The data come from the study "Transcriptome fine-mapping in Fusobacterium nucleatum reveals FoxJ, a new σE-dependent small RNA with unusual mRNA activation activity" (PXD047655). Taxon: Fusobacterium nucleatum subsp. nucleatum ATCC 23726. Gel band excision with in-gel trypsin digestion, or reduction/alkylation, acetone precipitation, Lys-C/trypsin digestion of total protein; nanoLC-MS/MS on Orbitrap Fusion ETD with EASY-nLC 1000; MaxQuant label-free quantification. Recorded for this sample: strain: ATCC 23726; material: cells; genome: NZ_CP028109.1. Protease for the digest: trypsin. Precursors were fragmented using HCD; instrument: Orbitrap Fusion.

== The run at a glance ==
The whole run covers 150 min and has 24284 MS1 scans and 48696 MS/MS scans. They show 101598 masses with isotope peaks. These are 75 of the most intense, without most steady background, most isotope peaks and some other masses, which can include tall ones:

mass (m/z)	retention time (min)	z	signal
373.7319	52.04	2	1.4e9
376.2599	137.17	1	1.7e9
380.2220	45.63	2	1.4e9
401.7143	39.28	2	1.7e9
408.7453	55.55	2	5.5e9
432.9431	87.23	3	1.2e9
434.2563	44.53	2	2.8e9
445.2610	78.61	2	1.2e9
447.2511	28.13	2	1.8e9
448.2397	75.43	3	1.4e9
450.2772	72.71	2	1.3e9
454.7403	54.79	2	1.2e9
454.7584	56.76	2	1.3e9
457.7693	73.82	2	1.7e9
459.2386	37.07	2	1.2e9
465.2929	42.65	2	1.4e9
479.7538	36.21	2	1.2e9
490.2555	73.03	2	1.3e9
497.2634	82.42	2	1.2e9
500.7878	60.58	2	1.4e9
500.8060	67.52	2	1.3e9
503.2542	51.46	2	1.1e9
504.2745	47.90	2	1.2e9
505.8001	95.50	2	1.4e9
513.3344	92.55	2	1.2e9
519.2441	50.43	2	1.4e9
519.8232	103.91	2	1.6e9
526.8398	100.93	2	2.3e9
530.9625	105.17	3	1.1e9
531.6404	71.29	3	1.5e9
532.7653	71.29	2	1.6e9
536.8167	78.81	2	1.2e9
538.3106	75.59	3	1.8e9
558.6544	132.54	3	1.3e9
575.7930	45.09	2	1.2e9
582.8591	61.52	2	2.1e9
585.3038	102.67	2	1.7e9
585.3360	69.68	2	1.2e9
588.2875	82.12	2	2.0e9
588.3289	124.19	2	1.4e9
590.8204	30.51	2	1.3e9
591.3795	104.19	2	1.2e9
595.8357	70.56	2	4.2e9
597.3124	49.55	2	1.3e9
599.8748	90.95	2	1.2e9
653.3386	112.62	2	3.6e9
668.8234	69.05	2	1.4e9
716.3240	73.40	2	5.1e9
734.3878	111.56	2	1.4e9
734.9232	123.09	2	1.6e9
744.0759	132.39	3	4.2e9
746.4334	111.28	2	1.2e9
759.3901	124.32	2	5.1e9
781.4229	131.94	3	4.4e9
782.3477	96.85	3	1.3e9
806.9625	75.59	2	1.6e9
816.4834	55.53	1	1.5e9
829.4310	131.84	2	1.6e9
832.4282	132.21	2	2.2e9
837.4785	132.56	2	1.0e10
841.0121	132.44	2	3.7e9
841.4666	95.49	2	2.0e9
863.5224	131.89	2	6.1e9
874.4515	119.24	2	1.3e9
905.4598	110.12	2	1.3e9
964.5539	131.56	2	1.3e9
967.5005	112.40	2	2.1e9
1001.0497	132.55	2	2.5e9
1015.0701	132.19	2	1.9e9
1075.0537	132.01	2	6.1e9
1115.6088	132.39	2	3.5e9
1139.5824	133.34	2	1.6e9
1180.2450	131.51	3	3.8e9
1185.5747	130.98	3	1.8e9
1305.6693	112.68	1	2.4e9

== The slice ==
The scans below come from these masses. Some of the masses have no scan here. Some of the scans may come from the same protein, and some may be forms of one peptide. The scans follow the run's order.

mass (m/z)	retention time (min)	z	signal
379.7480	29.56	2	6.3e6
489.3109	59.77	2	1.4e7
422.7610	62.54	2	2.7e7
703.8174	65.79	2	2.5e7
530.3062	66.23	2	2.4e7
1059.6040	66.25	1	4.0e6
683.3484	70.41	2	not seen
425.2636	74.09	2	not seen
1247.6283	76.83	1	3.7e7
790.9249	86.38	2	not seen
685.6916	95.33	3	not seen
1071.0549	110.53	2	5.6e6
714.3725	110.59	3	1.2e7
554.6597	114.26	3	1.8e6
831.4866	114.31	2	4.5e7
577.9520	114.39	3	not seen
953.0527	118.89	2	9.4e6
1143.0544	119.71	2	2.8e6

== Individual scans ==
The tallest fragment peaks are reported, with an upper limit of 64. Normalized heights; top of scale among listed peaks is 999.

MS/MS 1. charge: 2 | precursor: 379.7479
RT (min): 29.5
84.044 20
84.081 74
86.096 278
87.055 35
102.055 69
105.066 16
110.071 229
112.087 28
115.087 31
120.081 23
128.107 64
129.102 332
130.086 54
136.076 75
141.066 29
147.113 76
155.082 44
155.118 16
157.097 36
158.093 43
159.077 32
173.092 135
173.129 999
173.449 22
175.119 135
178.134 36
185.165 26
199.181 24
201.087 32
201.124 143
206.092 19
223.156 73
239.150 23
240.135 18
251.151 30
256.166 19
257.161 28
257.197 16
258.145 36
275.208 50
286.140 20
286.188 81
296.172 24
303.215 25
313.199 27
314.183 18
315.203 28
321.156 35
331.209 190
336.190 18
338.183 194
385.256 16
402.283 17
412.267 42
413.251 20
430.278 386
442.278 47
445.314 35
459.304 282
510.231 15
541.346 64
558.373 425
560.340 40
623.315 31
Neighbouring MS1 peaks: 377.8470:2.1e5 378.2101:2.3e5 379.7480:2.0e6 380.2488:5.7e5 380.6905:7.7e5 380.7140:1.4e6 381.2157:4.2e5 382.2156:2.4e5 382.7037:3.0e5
Peptide matches:
#1 SIVGVRK [almost certain, 98%]
Fragment matches: y1 at 147.11; y2 at 303.22; y3 at 402.28; y4 at 459.30; y5 at 558.37; b2 at 201.12; y1-H2O at 129.10; y1-NH3 at 130.09; y2-NH3 at 286.19; y3-NH3 at 385.26; y4-NH3 at 442.28; y5-NH3 at 541.35; a2 at 173.13; int VG at 157.10; int VGV at 256.17; int GVR at 313.20; int VGVR at 412.27; imm. K-NH3 at 84.08; imm. L/I at 86.10; imm. R-NH3 at 112.09

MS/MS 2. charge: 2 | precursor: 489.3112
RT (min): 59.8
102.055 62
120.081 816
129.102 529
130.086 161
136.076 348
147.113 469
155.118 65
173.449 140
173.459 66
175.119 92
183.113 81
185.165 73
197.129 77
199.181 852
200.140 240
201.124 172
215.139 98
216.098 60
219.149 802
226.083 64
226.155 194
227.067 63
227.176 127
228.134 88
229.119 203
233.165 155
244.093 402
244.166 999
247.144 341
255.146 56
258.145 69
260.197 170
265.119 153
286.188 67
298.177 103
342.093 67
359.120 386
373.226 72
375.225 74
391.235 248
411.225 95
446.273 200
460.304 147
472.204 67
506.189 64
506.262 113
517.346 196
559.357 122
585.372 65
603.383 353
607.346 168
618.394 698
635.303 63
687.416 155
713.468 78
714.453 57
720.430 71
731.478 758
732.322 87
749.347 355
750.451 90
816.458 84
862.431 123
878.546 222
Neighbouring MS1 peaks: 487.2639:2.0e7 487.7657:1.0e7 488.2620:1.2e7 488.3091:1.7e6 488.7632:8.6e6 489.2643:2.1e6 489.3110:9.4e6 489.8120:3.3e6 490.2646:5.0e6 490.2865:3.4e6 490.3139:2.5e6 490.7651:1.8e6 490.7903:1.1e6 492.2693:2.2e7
Peptide matches:
#1 VFLTTLRK [almost certain, 99%]
Fragment matches: y1 at 147.11; y4 at 517.35; y5 at 618.39; y6 at 731.48; y7 at 878.55; b2 at 247.14; y1-H2O at 129.10; y1-NH3 at 130.09; y2-NH3 at 286.19; y6-H2O at 713.47; y6-NH3 at 714.45; a2 at 219.15; imm. F at 120.08
Probable second peptide in the scan: IINEDFPK, charge 2, m/z 488.26; its peaks: b2 at 227.18; y2 at 244.17; y3 at 391.24; y4 at 506.26; y5 at 635.30; y6 at 749.35; y7 at 862.43

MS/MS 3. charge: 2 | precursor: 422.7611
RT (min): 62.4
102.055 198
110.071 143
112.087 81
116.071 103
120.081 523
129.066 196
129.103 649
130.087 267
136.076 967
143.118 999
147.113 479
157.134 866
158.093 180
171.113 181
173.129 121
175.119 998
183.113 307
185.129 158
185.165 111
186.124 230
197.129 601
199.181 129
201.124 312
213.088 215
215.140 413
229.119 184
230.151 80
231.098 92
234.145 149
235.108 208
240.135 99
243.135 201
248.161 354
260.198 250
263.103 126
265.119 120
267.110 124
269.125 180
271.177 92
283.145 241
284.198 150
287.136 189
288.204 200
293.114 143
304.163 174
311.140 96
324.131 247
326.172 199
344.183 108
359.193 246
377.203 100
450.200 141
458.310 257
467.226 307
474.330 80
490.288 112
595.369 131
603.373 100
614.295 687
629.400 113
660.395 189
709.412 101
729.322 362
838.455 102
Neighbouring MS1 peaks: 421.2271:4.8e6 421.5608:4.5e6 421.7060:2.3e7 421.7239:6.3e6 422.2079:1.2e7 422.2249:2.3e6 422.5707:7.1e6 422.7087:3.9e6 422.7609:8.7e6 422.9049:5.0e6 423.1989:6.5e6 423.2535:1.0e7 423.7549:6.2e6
Peptide matches:
#1 ALGLIETK [almost certain, 99%]
Fragment matches: y1 at 147.11; y2 at 248.16; y3 at 377.20; y4 at 490.29; y5 at 603.37; y6 at 660.40; b2 at 185.13; y1-H2O at 129.10; y1-NH3 at 130.09; y2-H2O at 230.15; y3-H2O at 359.19; a2 at 157.13; imm. E at 102.06
Probable second peptide in the scan: GIGSIENHGLIR, charge 3, m/z 422.57; its peaks: b2 at 171.11; y1 at 175.12; y2 at 288.20; y4 at 458.31; y5 at 595.37; y6 at 709.41; y7 at 838.46

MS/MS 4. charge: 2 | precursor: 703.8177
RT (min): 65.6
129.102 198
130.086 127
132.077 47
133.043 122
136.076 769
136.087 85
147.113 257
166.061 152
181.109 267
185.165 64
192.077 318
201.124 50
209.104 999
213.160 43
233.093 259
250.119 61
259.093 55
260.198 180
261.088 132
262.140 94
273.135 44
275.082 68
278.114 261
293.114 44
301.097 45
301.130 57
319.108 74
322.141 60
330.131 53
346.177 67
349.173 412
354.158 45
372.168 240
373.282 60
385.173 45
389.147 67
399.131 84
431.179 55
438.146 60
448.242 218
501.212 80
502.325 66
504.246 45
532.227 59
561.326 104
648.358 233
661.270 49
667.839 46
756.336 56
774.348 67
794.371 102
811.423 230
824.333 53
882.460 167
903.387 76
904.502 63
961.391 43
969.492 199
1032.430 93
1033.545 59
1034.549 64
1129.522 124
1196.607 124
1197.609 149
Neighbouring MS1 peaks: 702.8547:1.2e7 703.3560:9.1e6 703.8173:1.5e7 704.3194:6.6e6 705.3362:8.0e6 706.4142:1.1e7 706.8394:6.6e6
Peptide matches:
#1 YNC[Carbamidomethyl]SAYSLVSDK [almost certain, 99%]
Fragment matches: y1 at 147.11; y2 at 262.14; y3 at 349.17; y4 at 448.24; y5 at 561.33; y6 at 648.36; y7 at 811.42; y8 at 882.46; y9 at 969.49; y10 at 1129.52; b2 at 278.11; b3 at 438.15; y1-H2O at 129.10; y1-NH3 at 130.09; b2-NH3 at 261.09; a2 at 250.12; int C[Carbamidomethyl]SA-H2O at 301.10; int C[Carbamidomethyl]SA at 319.11; int SAY at 322.14; imm. C(cam) at 133.04; imm. Y at 136.08

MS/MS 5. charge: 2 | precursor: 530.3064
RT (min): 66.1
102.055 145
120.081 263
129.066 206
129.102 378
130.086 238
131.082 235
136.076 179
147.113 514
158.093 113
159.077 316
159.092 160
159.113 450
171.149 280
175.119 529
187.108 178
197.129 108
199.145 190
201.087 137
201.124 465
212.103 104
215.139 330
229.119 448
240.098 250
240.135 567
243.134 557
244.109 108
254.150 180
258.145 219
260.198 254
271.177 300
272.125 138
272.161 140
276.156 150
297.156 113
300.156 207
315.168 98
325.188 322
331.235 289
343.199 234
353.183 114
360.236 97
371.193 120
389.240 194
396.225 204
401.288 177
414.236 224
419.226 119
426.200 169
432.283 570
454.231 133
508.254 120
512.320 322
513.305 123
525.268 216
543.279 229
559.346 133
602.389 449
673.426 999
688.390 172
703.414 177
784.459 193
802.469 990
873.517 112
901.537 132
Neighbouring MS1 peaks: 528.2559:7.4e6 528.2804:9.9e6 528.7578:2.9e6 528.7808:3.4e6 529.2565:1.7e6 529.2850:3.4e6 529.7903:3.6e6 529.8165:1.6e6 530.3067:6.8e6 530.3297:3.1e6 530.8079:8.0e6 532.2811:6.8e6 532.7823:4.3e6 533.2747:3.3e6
Peptide matches:
#1 ASVEAAVTAIK [almost certain, 99%]
Fragment matches: y1 at 147.11; y2 at 260.20; y3 at 331.24; y4 at 432.28; y6 at 602.39; y7 at 673.43; y8 at 802.47; y9 at 901.54; b2 at 159.08; b3 at 258.15; y1-H2O at 129.10; y1-NH3 at 130.09; y8-H2O at 784.46; b3-H2O at 240.14; a2 at 131.08; int AVT-H2O at 254.15; int EAA at 272.13; int AVT at 272.16; int VEA at 300.16; int AAVT at 343.20; int VEAA at 371.19; imm. E at 102.06

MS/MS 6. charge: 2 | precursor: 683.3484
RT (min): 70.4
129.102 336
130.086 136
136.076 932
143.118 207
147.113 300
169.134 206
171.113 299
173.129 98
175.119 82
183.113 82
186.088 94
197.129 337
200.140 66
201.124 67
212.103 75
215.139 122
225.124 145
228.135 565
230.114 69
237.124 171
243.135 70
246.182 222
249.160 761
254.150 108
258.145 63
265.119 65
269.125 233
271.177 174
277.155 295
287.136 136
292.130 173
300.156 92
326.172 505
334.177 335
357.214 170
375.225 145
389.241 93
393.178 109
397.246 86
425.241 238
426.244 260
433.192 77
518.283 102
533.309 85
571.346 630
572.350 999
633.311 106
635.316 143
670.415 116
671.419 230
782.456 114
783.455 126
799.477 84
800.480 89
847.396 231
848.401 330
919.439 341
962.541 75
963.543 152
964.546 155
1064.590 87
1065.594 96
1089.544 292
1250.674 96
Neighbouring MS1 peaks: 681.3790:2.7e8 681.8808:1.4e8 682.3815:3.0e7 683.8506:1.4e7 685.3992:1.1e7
Peptide matches:
#1 YLGIASQDELEK [almost certain, 99%]
Fragment matches: y1 at 147.11; y3 at 389.24; y4 at 518.28; y5 at 633.31; y8 at 919.44; y10 at 1089.54; b2 at 277.16; b3 at 334.18; y1-H2O at 129.10; y1-NH3 at 130.09; y2-H2O at 258.15; a2 at 249.16; int ASQ-H2O at 269.13; int ASQ at 287.14; imm. Y at 136.08

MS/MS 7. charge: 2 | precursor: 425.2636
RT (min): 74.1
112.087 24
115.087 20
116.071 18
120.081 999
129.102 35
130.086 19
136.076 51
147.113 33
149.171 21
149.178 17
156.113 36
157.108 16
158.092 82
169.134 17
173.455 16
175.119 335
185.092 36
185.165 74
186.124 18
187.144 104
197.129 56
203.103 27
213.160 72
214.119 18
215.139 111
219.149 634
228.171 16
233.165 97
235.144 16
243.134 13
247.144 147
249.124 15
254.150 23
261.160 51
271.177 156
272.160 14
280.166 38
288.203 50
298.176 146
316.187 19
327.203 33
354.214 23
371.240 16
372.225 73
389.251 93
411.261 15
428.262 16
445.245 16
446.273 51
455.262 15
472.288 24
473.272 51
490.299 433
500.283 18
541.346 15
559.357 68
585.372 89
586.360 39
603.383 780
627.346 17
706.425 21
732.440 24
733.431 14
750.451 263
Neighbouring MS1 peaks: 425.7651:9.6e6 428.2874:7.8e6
Relative to scan 2, this peptide measures about 128.10 Da lighter. The peaks in common include scan 2's b2. Moved by the same mass: that scan's y4 to 389.25 (y3 here), y5 to 490.30 (y4 here), y6 to 603.38 (y5 here), y7 to 750.45 (y6 here).
Peptide matches:
#1 VFLTTLR [almost certain, 99%]
Fragment matches: y1 at 175.12; y2 at 288.20; y3 at 389.25; y4 at 490.30; y5 at 603.38; y6 at 750.45; b2 at 247.14; y1-H2O at 157.11; y1-NH3 at 158.09; y2-NH3 at 271.18; y3-H2O at 371.24; y3-NH3 at 372.23; y4-H2O at 472.29; y4-NH3 at 473.27; y5-H2O at 585.37; y5-NH3 at 586.36; y6-H2O at 732.44; y6-NH3 at 733.43; a2 at 219.15; int TT-H2O at 185.09; int LT-CO at 187.14; int LT-H2O at 197.13; int TT at 203.10; int LT at 215.14; int FL-CO at 233.17; int FL at 261.16; int LTT-H2O at 298.18; int LTT at 316.19; imm. R-NH3 at 112.09; imm. F at 120.08

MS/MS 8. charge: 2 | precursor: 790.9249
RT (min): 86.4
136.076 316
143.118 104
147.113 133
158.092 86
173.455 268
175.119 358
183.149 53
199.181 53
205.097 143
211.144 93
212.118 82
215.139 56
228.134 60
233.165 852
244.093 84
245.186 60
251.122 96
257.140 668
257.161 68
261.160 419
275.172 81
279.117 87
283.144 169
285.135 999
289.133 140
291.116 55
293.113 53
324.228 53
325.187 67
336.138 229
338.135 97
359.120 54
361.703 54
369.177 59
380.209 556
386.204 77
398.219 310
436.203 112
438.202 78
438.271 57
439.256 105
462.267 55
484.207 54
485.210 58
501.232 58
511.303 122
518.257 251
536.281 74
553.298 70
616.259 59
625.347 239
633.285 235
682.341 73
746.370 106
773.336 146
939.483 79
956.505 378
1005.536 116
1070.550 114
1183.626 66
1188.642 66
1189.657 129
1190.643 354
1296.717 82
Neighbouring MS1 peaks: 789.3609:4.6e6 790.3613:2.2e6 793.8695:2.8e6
Peptide matches:
#1 HFILNPLIDNEQK [almost certain, 99%]
Fragment matches: y1 at 147.11; y2 at 275.17; y4 at 518.26; y5 at 633.29; y6 at 746.37; y8 at 956.51; y9 at 1070.55; y10 at 1183.63; y11 at 1296.72; b2 at 285.14; b3 at 398.22; b4 at 511.30; b5 at 625.35; b6²⁺ at 361.70; y2-H2O at 257.16; y3-H2O at 386.20; y4-NH3 at 501.23; y5-NH3 at 616.26; y8-NH3 at 939.48; b3-H2O at 380.21; a2 at 257.14; int PL-CO at 183.15; int PL at 211.14; int LN at 228.13; int FI-CO at 233.17; int NE at 244.09; int FI at 261.16; int PLI at 324.23; int LNP at 325.19; int DNE at 359.12; int ILNP at 438.27; int PLID at 439.26; int PLIDN at 553.30; int PLIDNE at 682.34

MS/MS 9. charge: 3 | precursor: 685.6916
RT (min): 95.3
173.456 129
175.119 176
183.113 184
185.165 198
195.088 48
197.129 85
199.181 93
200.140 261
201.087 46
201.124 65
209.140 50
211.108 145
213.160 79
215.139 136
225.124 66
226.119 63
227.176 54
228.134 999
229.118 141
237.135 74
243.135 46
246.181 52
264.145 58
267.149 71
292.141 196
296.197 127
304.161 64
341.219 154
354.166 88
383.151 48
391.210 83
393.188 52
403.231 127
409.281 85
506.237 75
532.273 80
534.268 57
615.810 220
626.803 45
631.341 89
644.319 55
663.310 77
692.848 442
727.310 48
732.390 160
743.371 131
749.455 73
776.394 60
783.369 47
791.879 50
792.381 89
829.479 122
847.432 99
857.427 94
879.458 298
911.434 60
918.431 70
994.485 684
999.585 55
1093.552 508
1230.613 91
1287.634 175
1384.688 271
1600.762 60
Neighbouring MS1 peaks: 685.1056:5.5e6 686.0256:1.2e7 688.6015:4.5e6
Peptide matches: no peptide assigned
Part of the spectrum fits: INIIDTPGHVDFTVEVER, charge 3, m/z 685.36; its peaks: y1 at 175.12; b2 at 228.13; y2 at 304.16; b3 at 341.22; y3 at 403.23; y4 at 532.27; y5 at 631.34; y6 at 732.39; y7 at 879.46; y8 at 994.49; y9 at 1093.55; y10 at 1230.61; y11 at 1287.63; y12 at 1384.69; y14 at 1600.76

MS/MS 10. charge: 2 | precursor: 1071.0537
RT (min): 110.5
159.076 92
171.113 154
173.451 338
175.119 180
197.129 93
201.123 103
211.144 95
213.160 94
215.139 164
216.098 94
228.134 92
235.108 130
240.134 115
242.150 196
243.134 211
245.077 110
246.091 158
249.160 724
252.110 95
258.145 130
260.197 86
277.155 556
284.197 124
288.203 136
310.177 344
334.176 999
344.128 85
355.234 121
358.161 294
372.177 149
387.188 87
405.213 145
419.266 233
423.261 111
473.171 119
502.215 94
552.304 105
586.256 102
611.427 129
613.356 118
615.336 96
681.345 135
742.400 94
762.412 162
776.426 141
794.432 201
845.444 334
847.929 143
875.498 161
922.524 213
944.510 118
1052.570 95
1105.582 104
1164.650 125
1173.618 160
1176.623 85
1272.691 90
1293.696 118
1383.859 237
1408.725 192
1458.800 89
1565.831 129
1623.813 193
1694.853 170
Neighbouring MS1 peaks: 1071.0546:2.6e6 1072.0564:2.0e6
Compared with scan 6, this peptide measures about 775.41 Da heavier. Recurring here: that scan's b2 and b3. Moved by the same mass: that scan's y1 to 922.52 (y7 here), y3 to 1164.65 (y9 here), y4 to 1293.70 (y10 here), y5 to 1408.73 (y11 here), y8 to 1694.85 (y14 here).
Peptide matches:
#1 YLGIASQDELEKLEELYK [almost certain, 99%]
Fragment matches: y2 at 310.18; y3 at 423.26; y4 at 552.30; y5 at 681.35; y6 at 794.43; y7 at 922.52; y9 at 1164.65; y10 at 1293.70; y11 at 1408.73; y13 at 1623.81; y14 at 1694.85; y14²⁺ at 847.93; b2 at 277.16; b3 at 334.18; y6-H2O at 776.43; a2 at 249.16; int AS at 159.08; int LG at 171.11; int EL-CO at 215.14; int SQ at 216.10; int EK-H2O at 240.13; int GIA at 242.15; int EL at 243.13; int DE at 245.08; int EK at 258.15; int LGI at 284.20; int LGIA at 355.23; int DEL at 358.16; int ELE at 372.18

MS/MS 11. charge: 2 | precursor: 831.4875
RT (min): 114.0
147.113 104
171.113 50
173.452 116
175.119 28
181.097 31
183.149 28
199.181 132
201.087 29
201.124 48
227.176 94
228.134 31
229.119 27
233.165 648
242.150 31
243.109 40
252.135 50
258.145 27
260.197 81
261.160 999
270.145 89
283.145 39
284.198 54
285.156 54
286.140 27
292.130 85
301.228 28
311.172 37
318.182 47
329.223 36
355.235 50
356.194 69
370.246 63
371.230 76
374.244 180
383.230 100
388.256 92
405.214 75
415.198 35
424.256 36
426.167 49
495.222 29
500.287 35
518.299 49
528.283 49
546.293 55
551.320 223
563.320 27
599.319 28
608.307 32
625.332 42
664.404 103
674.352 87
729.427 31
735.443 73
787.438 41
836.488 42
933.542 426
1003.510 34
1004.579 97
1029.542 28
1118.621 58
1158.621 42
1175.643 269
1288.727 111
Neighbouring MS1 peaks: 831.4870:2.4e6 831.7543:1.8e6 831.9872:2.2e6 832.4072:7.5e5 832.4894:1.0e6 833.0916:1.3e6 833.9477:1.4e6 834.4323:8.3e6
Peptide matches:
#1 IFILGNAPTALYQLK [about even, 50%]
#2 IFIIGNAPTALYQLK [about even, 50%]
Fragment matches (top candidate): y1 at 147.11; y2 at 260.20; y3 at 388.26; y4 at 551.32; y5 at 664.40; y6 at 735.44; y7 at 836.49; y8 at 933.54; y9 at 1004.58; y10 at 1118.62; y11 at 1175.64; y12 at 1288.73; b2 at 261.16; b3 at 374.24; b7 at 729.43; y3-H2O at 370.25; y3-NH3 at 371.23; y11-NH3 at 1158.62; a2 at 233.17; int LG at 171.11; int IL-CO at 199.18; int IL at 227.18; int QL at 242.15; int GNA at 243.11; int APT-H2O at 252.14; int APT at 270.15; int ILG at 284.20; int LGN at 285.16; int YQ at 292.13; int LGNA at 356.19; int PTAL at 383.23; int LYQ at 405.21; int LYQL at 518.30; int PTALY at 546.29; int PTALYQ at 674.35

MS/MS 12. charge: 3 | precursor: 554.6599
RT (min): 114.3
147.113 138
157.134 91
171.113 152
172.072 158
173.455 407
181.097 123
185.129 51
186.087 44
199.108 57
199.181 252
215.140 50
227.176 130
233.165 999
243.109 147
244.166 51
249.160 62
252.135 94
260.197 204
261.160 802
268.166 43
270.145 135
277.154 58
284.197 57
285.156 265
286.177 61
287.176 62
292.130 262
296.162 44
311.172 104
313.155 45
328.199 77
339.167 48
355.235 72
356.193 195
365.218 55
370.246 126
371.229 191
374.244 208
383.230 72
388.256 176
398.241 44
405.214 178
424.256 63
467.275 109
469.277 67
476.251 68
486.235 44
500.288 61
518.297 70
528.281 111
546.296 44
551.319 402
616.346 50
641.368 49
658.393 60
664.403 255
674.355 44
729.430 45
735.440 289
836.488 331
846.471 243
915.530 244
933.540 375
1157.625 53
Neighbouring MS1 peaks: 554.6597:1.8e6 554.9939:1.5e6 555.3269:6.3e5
Peptide matches:
#1 IFILGNAPTALYQLK [about even, 50%]
#2 IFIIGNAPTALYQLK [about even, 50%]
Fragment matches (top candidate): y1 at 147.11; y2 at 260.20; y3 at 388.26; y4 at 551.32; y5 at 664.40; y6 at 735.44; y7 at 836.49; y8 at 933.54; y8²⁺ at 467.28; b2 at 261.16; b3 at 374.24; b6 at 658.39; b7 at 729.43; y3-H2O at 370.25; y3-NH3 at 371.23; y8-H2O at 915.53; y11-H2O at 1157.63; b6-NH3 at 641.37; a2 at 233.17; int AL-CO at 157.13; int LG at 171.11; int GN at 172.07; int PT-H2O at 181.10; int AL at 185.13; int NA at 186.09; int PT at 199.11; int IL-CO at 199.18; int IL at 227.18; int GNA at 243.11; int LY-CO at 249.16; int APT-H2O at 252.14; int TAL-H2O at 268.17; int APT at 270.15; int LY at 277.15; int ILG at 284.20; int LGN at 285.16; int TAL at 286.18; int YQ at 292.13; int LGNA at 356.19; int PTAL at 383.23; int ILGN at 398.24; int LYQ at 405.21; int ALYQ at 476.25; int LYQL at 518.30; int PTALY at 546.30; int PTALYQ at 674.36

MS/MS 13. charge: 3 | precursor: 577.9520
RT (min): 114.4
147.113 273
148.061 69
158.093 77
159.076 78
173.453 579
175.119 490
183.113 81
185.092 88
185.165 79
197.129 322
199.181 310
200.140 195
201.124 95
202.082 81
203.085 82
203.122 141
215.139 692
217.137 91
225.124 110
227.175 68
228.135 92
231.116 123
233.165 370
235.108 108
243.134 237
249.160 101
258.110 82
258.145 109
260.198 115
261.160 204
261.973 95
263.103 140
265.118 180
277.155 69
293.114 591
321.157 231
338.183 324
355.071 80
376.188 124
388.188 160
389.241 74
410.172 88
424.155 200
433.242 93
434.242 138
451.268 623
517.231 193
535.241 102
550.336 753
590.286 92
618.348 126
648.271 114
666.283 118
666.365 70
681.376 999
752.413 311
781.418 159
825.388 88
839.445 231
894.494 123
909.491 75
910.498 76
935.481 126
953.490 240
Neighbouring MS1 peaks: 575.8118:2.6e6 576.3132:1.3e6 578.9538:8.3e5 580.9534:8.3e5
Peptide matches:
#1 EIYEMLNSAMVLYR [almost certain, 99%]
Fragment matches: y1 at 175.12; y2 at 338.18; y3 at 451.27; y4 at 550.34; y5 at 681.38; y6 at 752.41; y7 at 839.45; y8 at 953.49; b2 at 243.13; b4 at 535.24; b5 at 666.28; y1-NH3 at 158.09; y2-NH3 at 321.16; y3-NH3 at 434.24; y8-H2O at 935.48; b2-H2O at 225.12; b3-H2O at 388.19; b4-H2O at 517.23; b5-H2O at 648.27; a2 at 215.14; int SA at 159.08; int LN-CO at 200.14; int NS at 202.08; int AM at 203.09; int MV-CO at 203.12; int LN at 228.14; int MV at 231.12; int IY-CO at 249.16; int YE-CO at 265.12; int IY at 277.16; int YE at 293.11; int YEM at 424.16

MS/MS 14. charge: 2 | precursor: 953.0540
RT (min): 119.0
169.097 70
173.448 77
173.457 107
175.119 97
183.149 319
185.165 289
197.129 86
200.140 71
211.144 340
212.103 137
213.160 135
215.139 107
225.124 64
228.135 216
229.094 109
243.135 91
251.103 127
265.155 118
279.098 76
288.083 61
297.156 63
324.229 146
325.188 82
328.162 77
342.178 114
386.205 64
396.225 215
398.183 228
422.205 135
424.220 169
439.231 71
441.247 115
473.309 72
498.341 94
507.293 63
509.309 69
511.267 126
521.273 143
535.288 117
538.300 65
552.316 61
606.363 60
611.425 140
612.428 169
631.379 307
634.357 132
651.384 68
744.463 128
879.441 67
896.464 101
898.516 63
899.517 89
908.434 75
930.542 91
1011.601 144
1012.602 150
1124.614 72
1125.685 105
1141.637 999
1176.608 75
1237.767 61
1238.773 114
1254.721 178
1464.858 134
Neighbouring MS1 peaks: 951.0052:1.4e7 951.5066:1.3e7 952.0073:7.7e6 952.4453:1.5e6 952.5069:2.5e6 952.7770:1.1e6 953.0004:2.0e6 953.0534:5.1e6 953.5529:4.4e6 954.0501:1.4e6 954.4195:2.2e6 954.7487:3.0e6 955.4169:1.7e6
Peptide matches:
#1 VIGGNPIIPNWIGTNLVK [almost certain, 99%]
Fragment matches: y4 at 473.31; y6 at 631.38; y7 at 744.46; y8 at 930.54; y10 at 1141.64; y11 at 1254.72; y13 at 1464.86; b2 at 213.16; b5 at 441.25; b6 at 538.30; b7 at 651.38; y10-NH3 at 1124.61; b5-NH3 at 424.22; b6-NH3 at 521.27; b7-NH3 at 634.36; a2 at 185.17; int IGG at 228.14; int GGN at 229.09; int PII at 324.23; int NPI at 325.19; int IGGN at 342.18; int IGTN at 386.21; int PNW at 398.18; int IPNW at 511.27

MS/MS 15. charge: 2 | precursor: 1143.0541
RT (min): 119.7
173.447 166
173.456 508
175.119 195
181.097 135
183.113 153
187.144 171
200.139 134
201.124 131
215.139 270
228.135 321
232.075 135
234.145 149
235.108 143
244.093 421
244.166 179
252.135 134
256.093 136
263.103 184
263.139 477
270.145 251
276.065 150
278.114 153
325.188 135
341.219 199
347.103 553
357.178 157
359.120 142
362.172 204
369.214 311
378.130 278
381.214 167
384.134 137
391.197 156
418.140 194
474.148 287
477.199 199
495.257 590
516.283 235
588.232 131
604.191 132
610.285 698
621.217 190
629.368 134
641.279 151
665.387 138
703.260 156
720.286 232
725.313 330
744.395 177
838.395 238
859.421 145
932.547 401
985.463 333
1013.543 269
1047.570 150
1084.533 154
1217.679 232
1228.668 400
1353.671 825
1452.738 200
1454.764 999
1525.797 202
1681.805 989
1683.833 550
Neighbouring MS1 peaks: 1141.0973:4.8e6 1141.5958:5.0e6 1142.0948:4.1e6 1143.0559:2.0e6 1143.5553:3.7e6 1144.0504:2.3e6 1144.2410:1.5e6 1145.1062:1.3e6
Peptide matches:
#1 INEDDFVVPTAVFLDN[Deamidated]NFSK [highly likely, 95%]
Fragment matches: y2 at 234.15; y3 at 381.21; y4 at 495.26; y5 at 610.29; y6 at 725.31; y7 at 838.40; y8 at 985.46; y9 at 1084.53; y12 at 1353.67; y13 at 1452.74; b2 at 228.14; b3 at 357.18; a2 at 200.14; int PTA-H2O at 252.14; int PTA at 270.15; int NED at 359.12; int DFV at 362.17; int VPTA at 369.21; int DDF at 378.13; int NEDD at 474.15; int DDFV at 477.20; int PTAVF at 516.28; int PTAVFL at 629.37

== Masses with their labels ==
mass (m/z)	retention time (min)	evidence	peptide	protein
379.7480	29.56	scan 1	SIVGVRK	cbiC
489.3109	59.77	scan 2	VFLTTLRK	Thioredoxin family protein (D5RCJ5)
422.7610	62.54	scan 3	ALGLIETK	pduA
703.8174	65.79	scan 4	YNC[Carbamidomethyl]SAYSLVSDK	cbiC
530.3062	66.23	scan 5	ASVEAAVTAIK	pduA
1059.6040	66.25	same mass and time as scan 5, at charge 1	ASVEAAVTAIK	pduA
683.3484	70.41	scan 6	YLGIASQDELEK	Thioredoxin family protein (D5RCJ5)
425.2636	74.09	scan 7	VFLTTLR	Thioredoxin family protein (D5RCJ5)
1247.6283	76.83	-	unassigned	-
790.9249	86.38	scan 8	HFILNPLIDNEQK	atpH
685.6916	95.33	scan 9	unassigned	-
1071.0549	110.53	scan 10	YLGIASQDELEKLEELYK	Thioredoxin family protein (D5RCJ5)
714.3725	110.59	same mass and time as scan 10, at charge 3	YLGIASQDELEKLEELYK	Thioredoxin family protein (D5RCJ5)
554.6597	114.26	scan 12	IFILGNAPTALYQLK (I or L uncertain)	cbiC
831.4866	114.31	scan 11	IFILGNAPTALYQLK (I or L uncertain)	cbiC
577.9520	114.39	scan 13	EIYEMLNSAMVLYR	atpH
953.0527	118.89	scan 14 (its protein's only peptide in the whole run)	VIGGNPIIPNWIGTNLVK	ROK family protein (D5RBC8) (rests on one peptide)
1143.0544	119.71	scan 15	INEDDFVVPTAVFLDN[Deamidated]NFSK	Thioredoxin family protein (D5RCJ5)

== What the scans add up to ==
- Scans 1, 4, 11 and 12: 3 peptides of Precorrin-8X methylmutase (cbiC, D5RA12). These scans cover residues 92-103, 117-123 and 132-146 of its 216 residues.
- Scans 2, 6, 7, 10 and 15: 5 peptides of Thioredoxin family protein (HMPREF0397_0930, D5RCJ5). These scans cover residues 17-34, 68-75 and 103-122 of its 165 residues.
- Scans 3 and 5: 2 peptides of BMC domain protein (pduA, D5RF35). These scans cover residues 3-10 and 54-64 of its 135 residues.
- Scans 8 and 13: 2 peptides of ATP synthase subunit delta (atpH, Q8RGD9). These scans cover residues 26-39 and 46-58 of its 174 residues.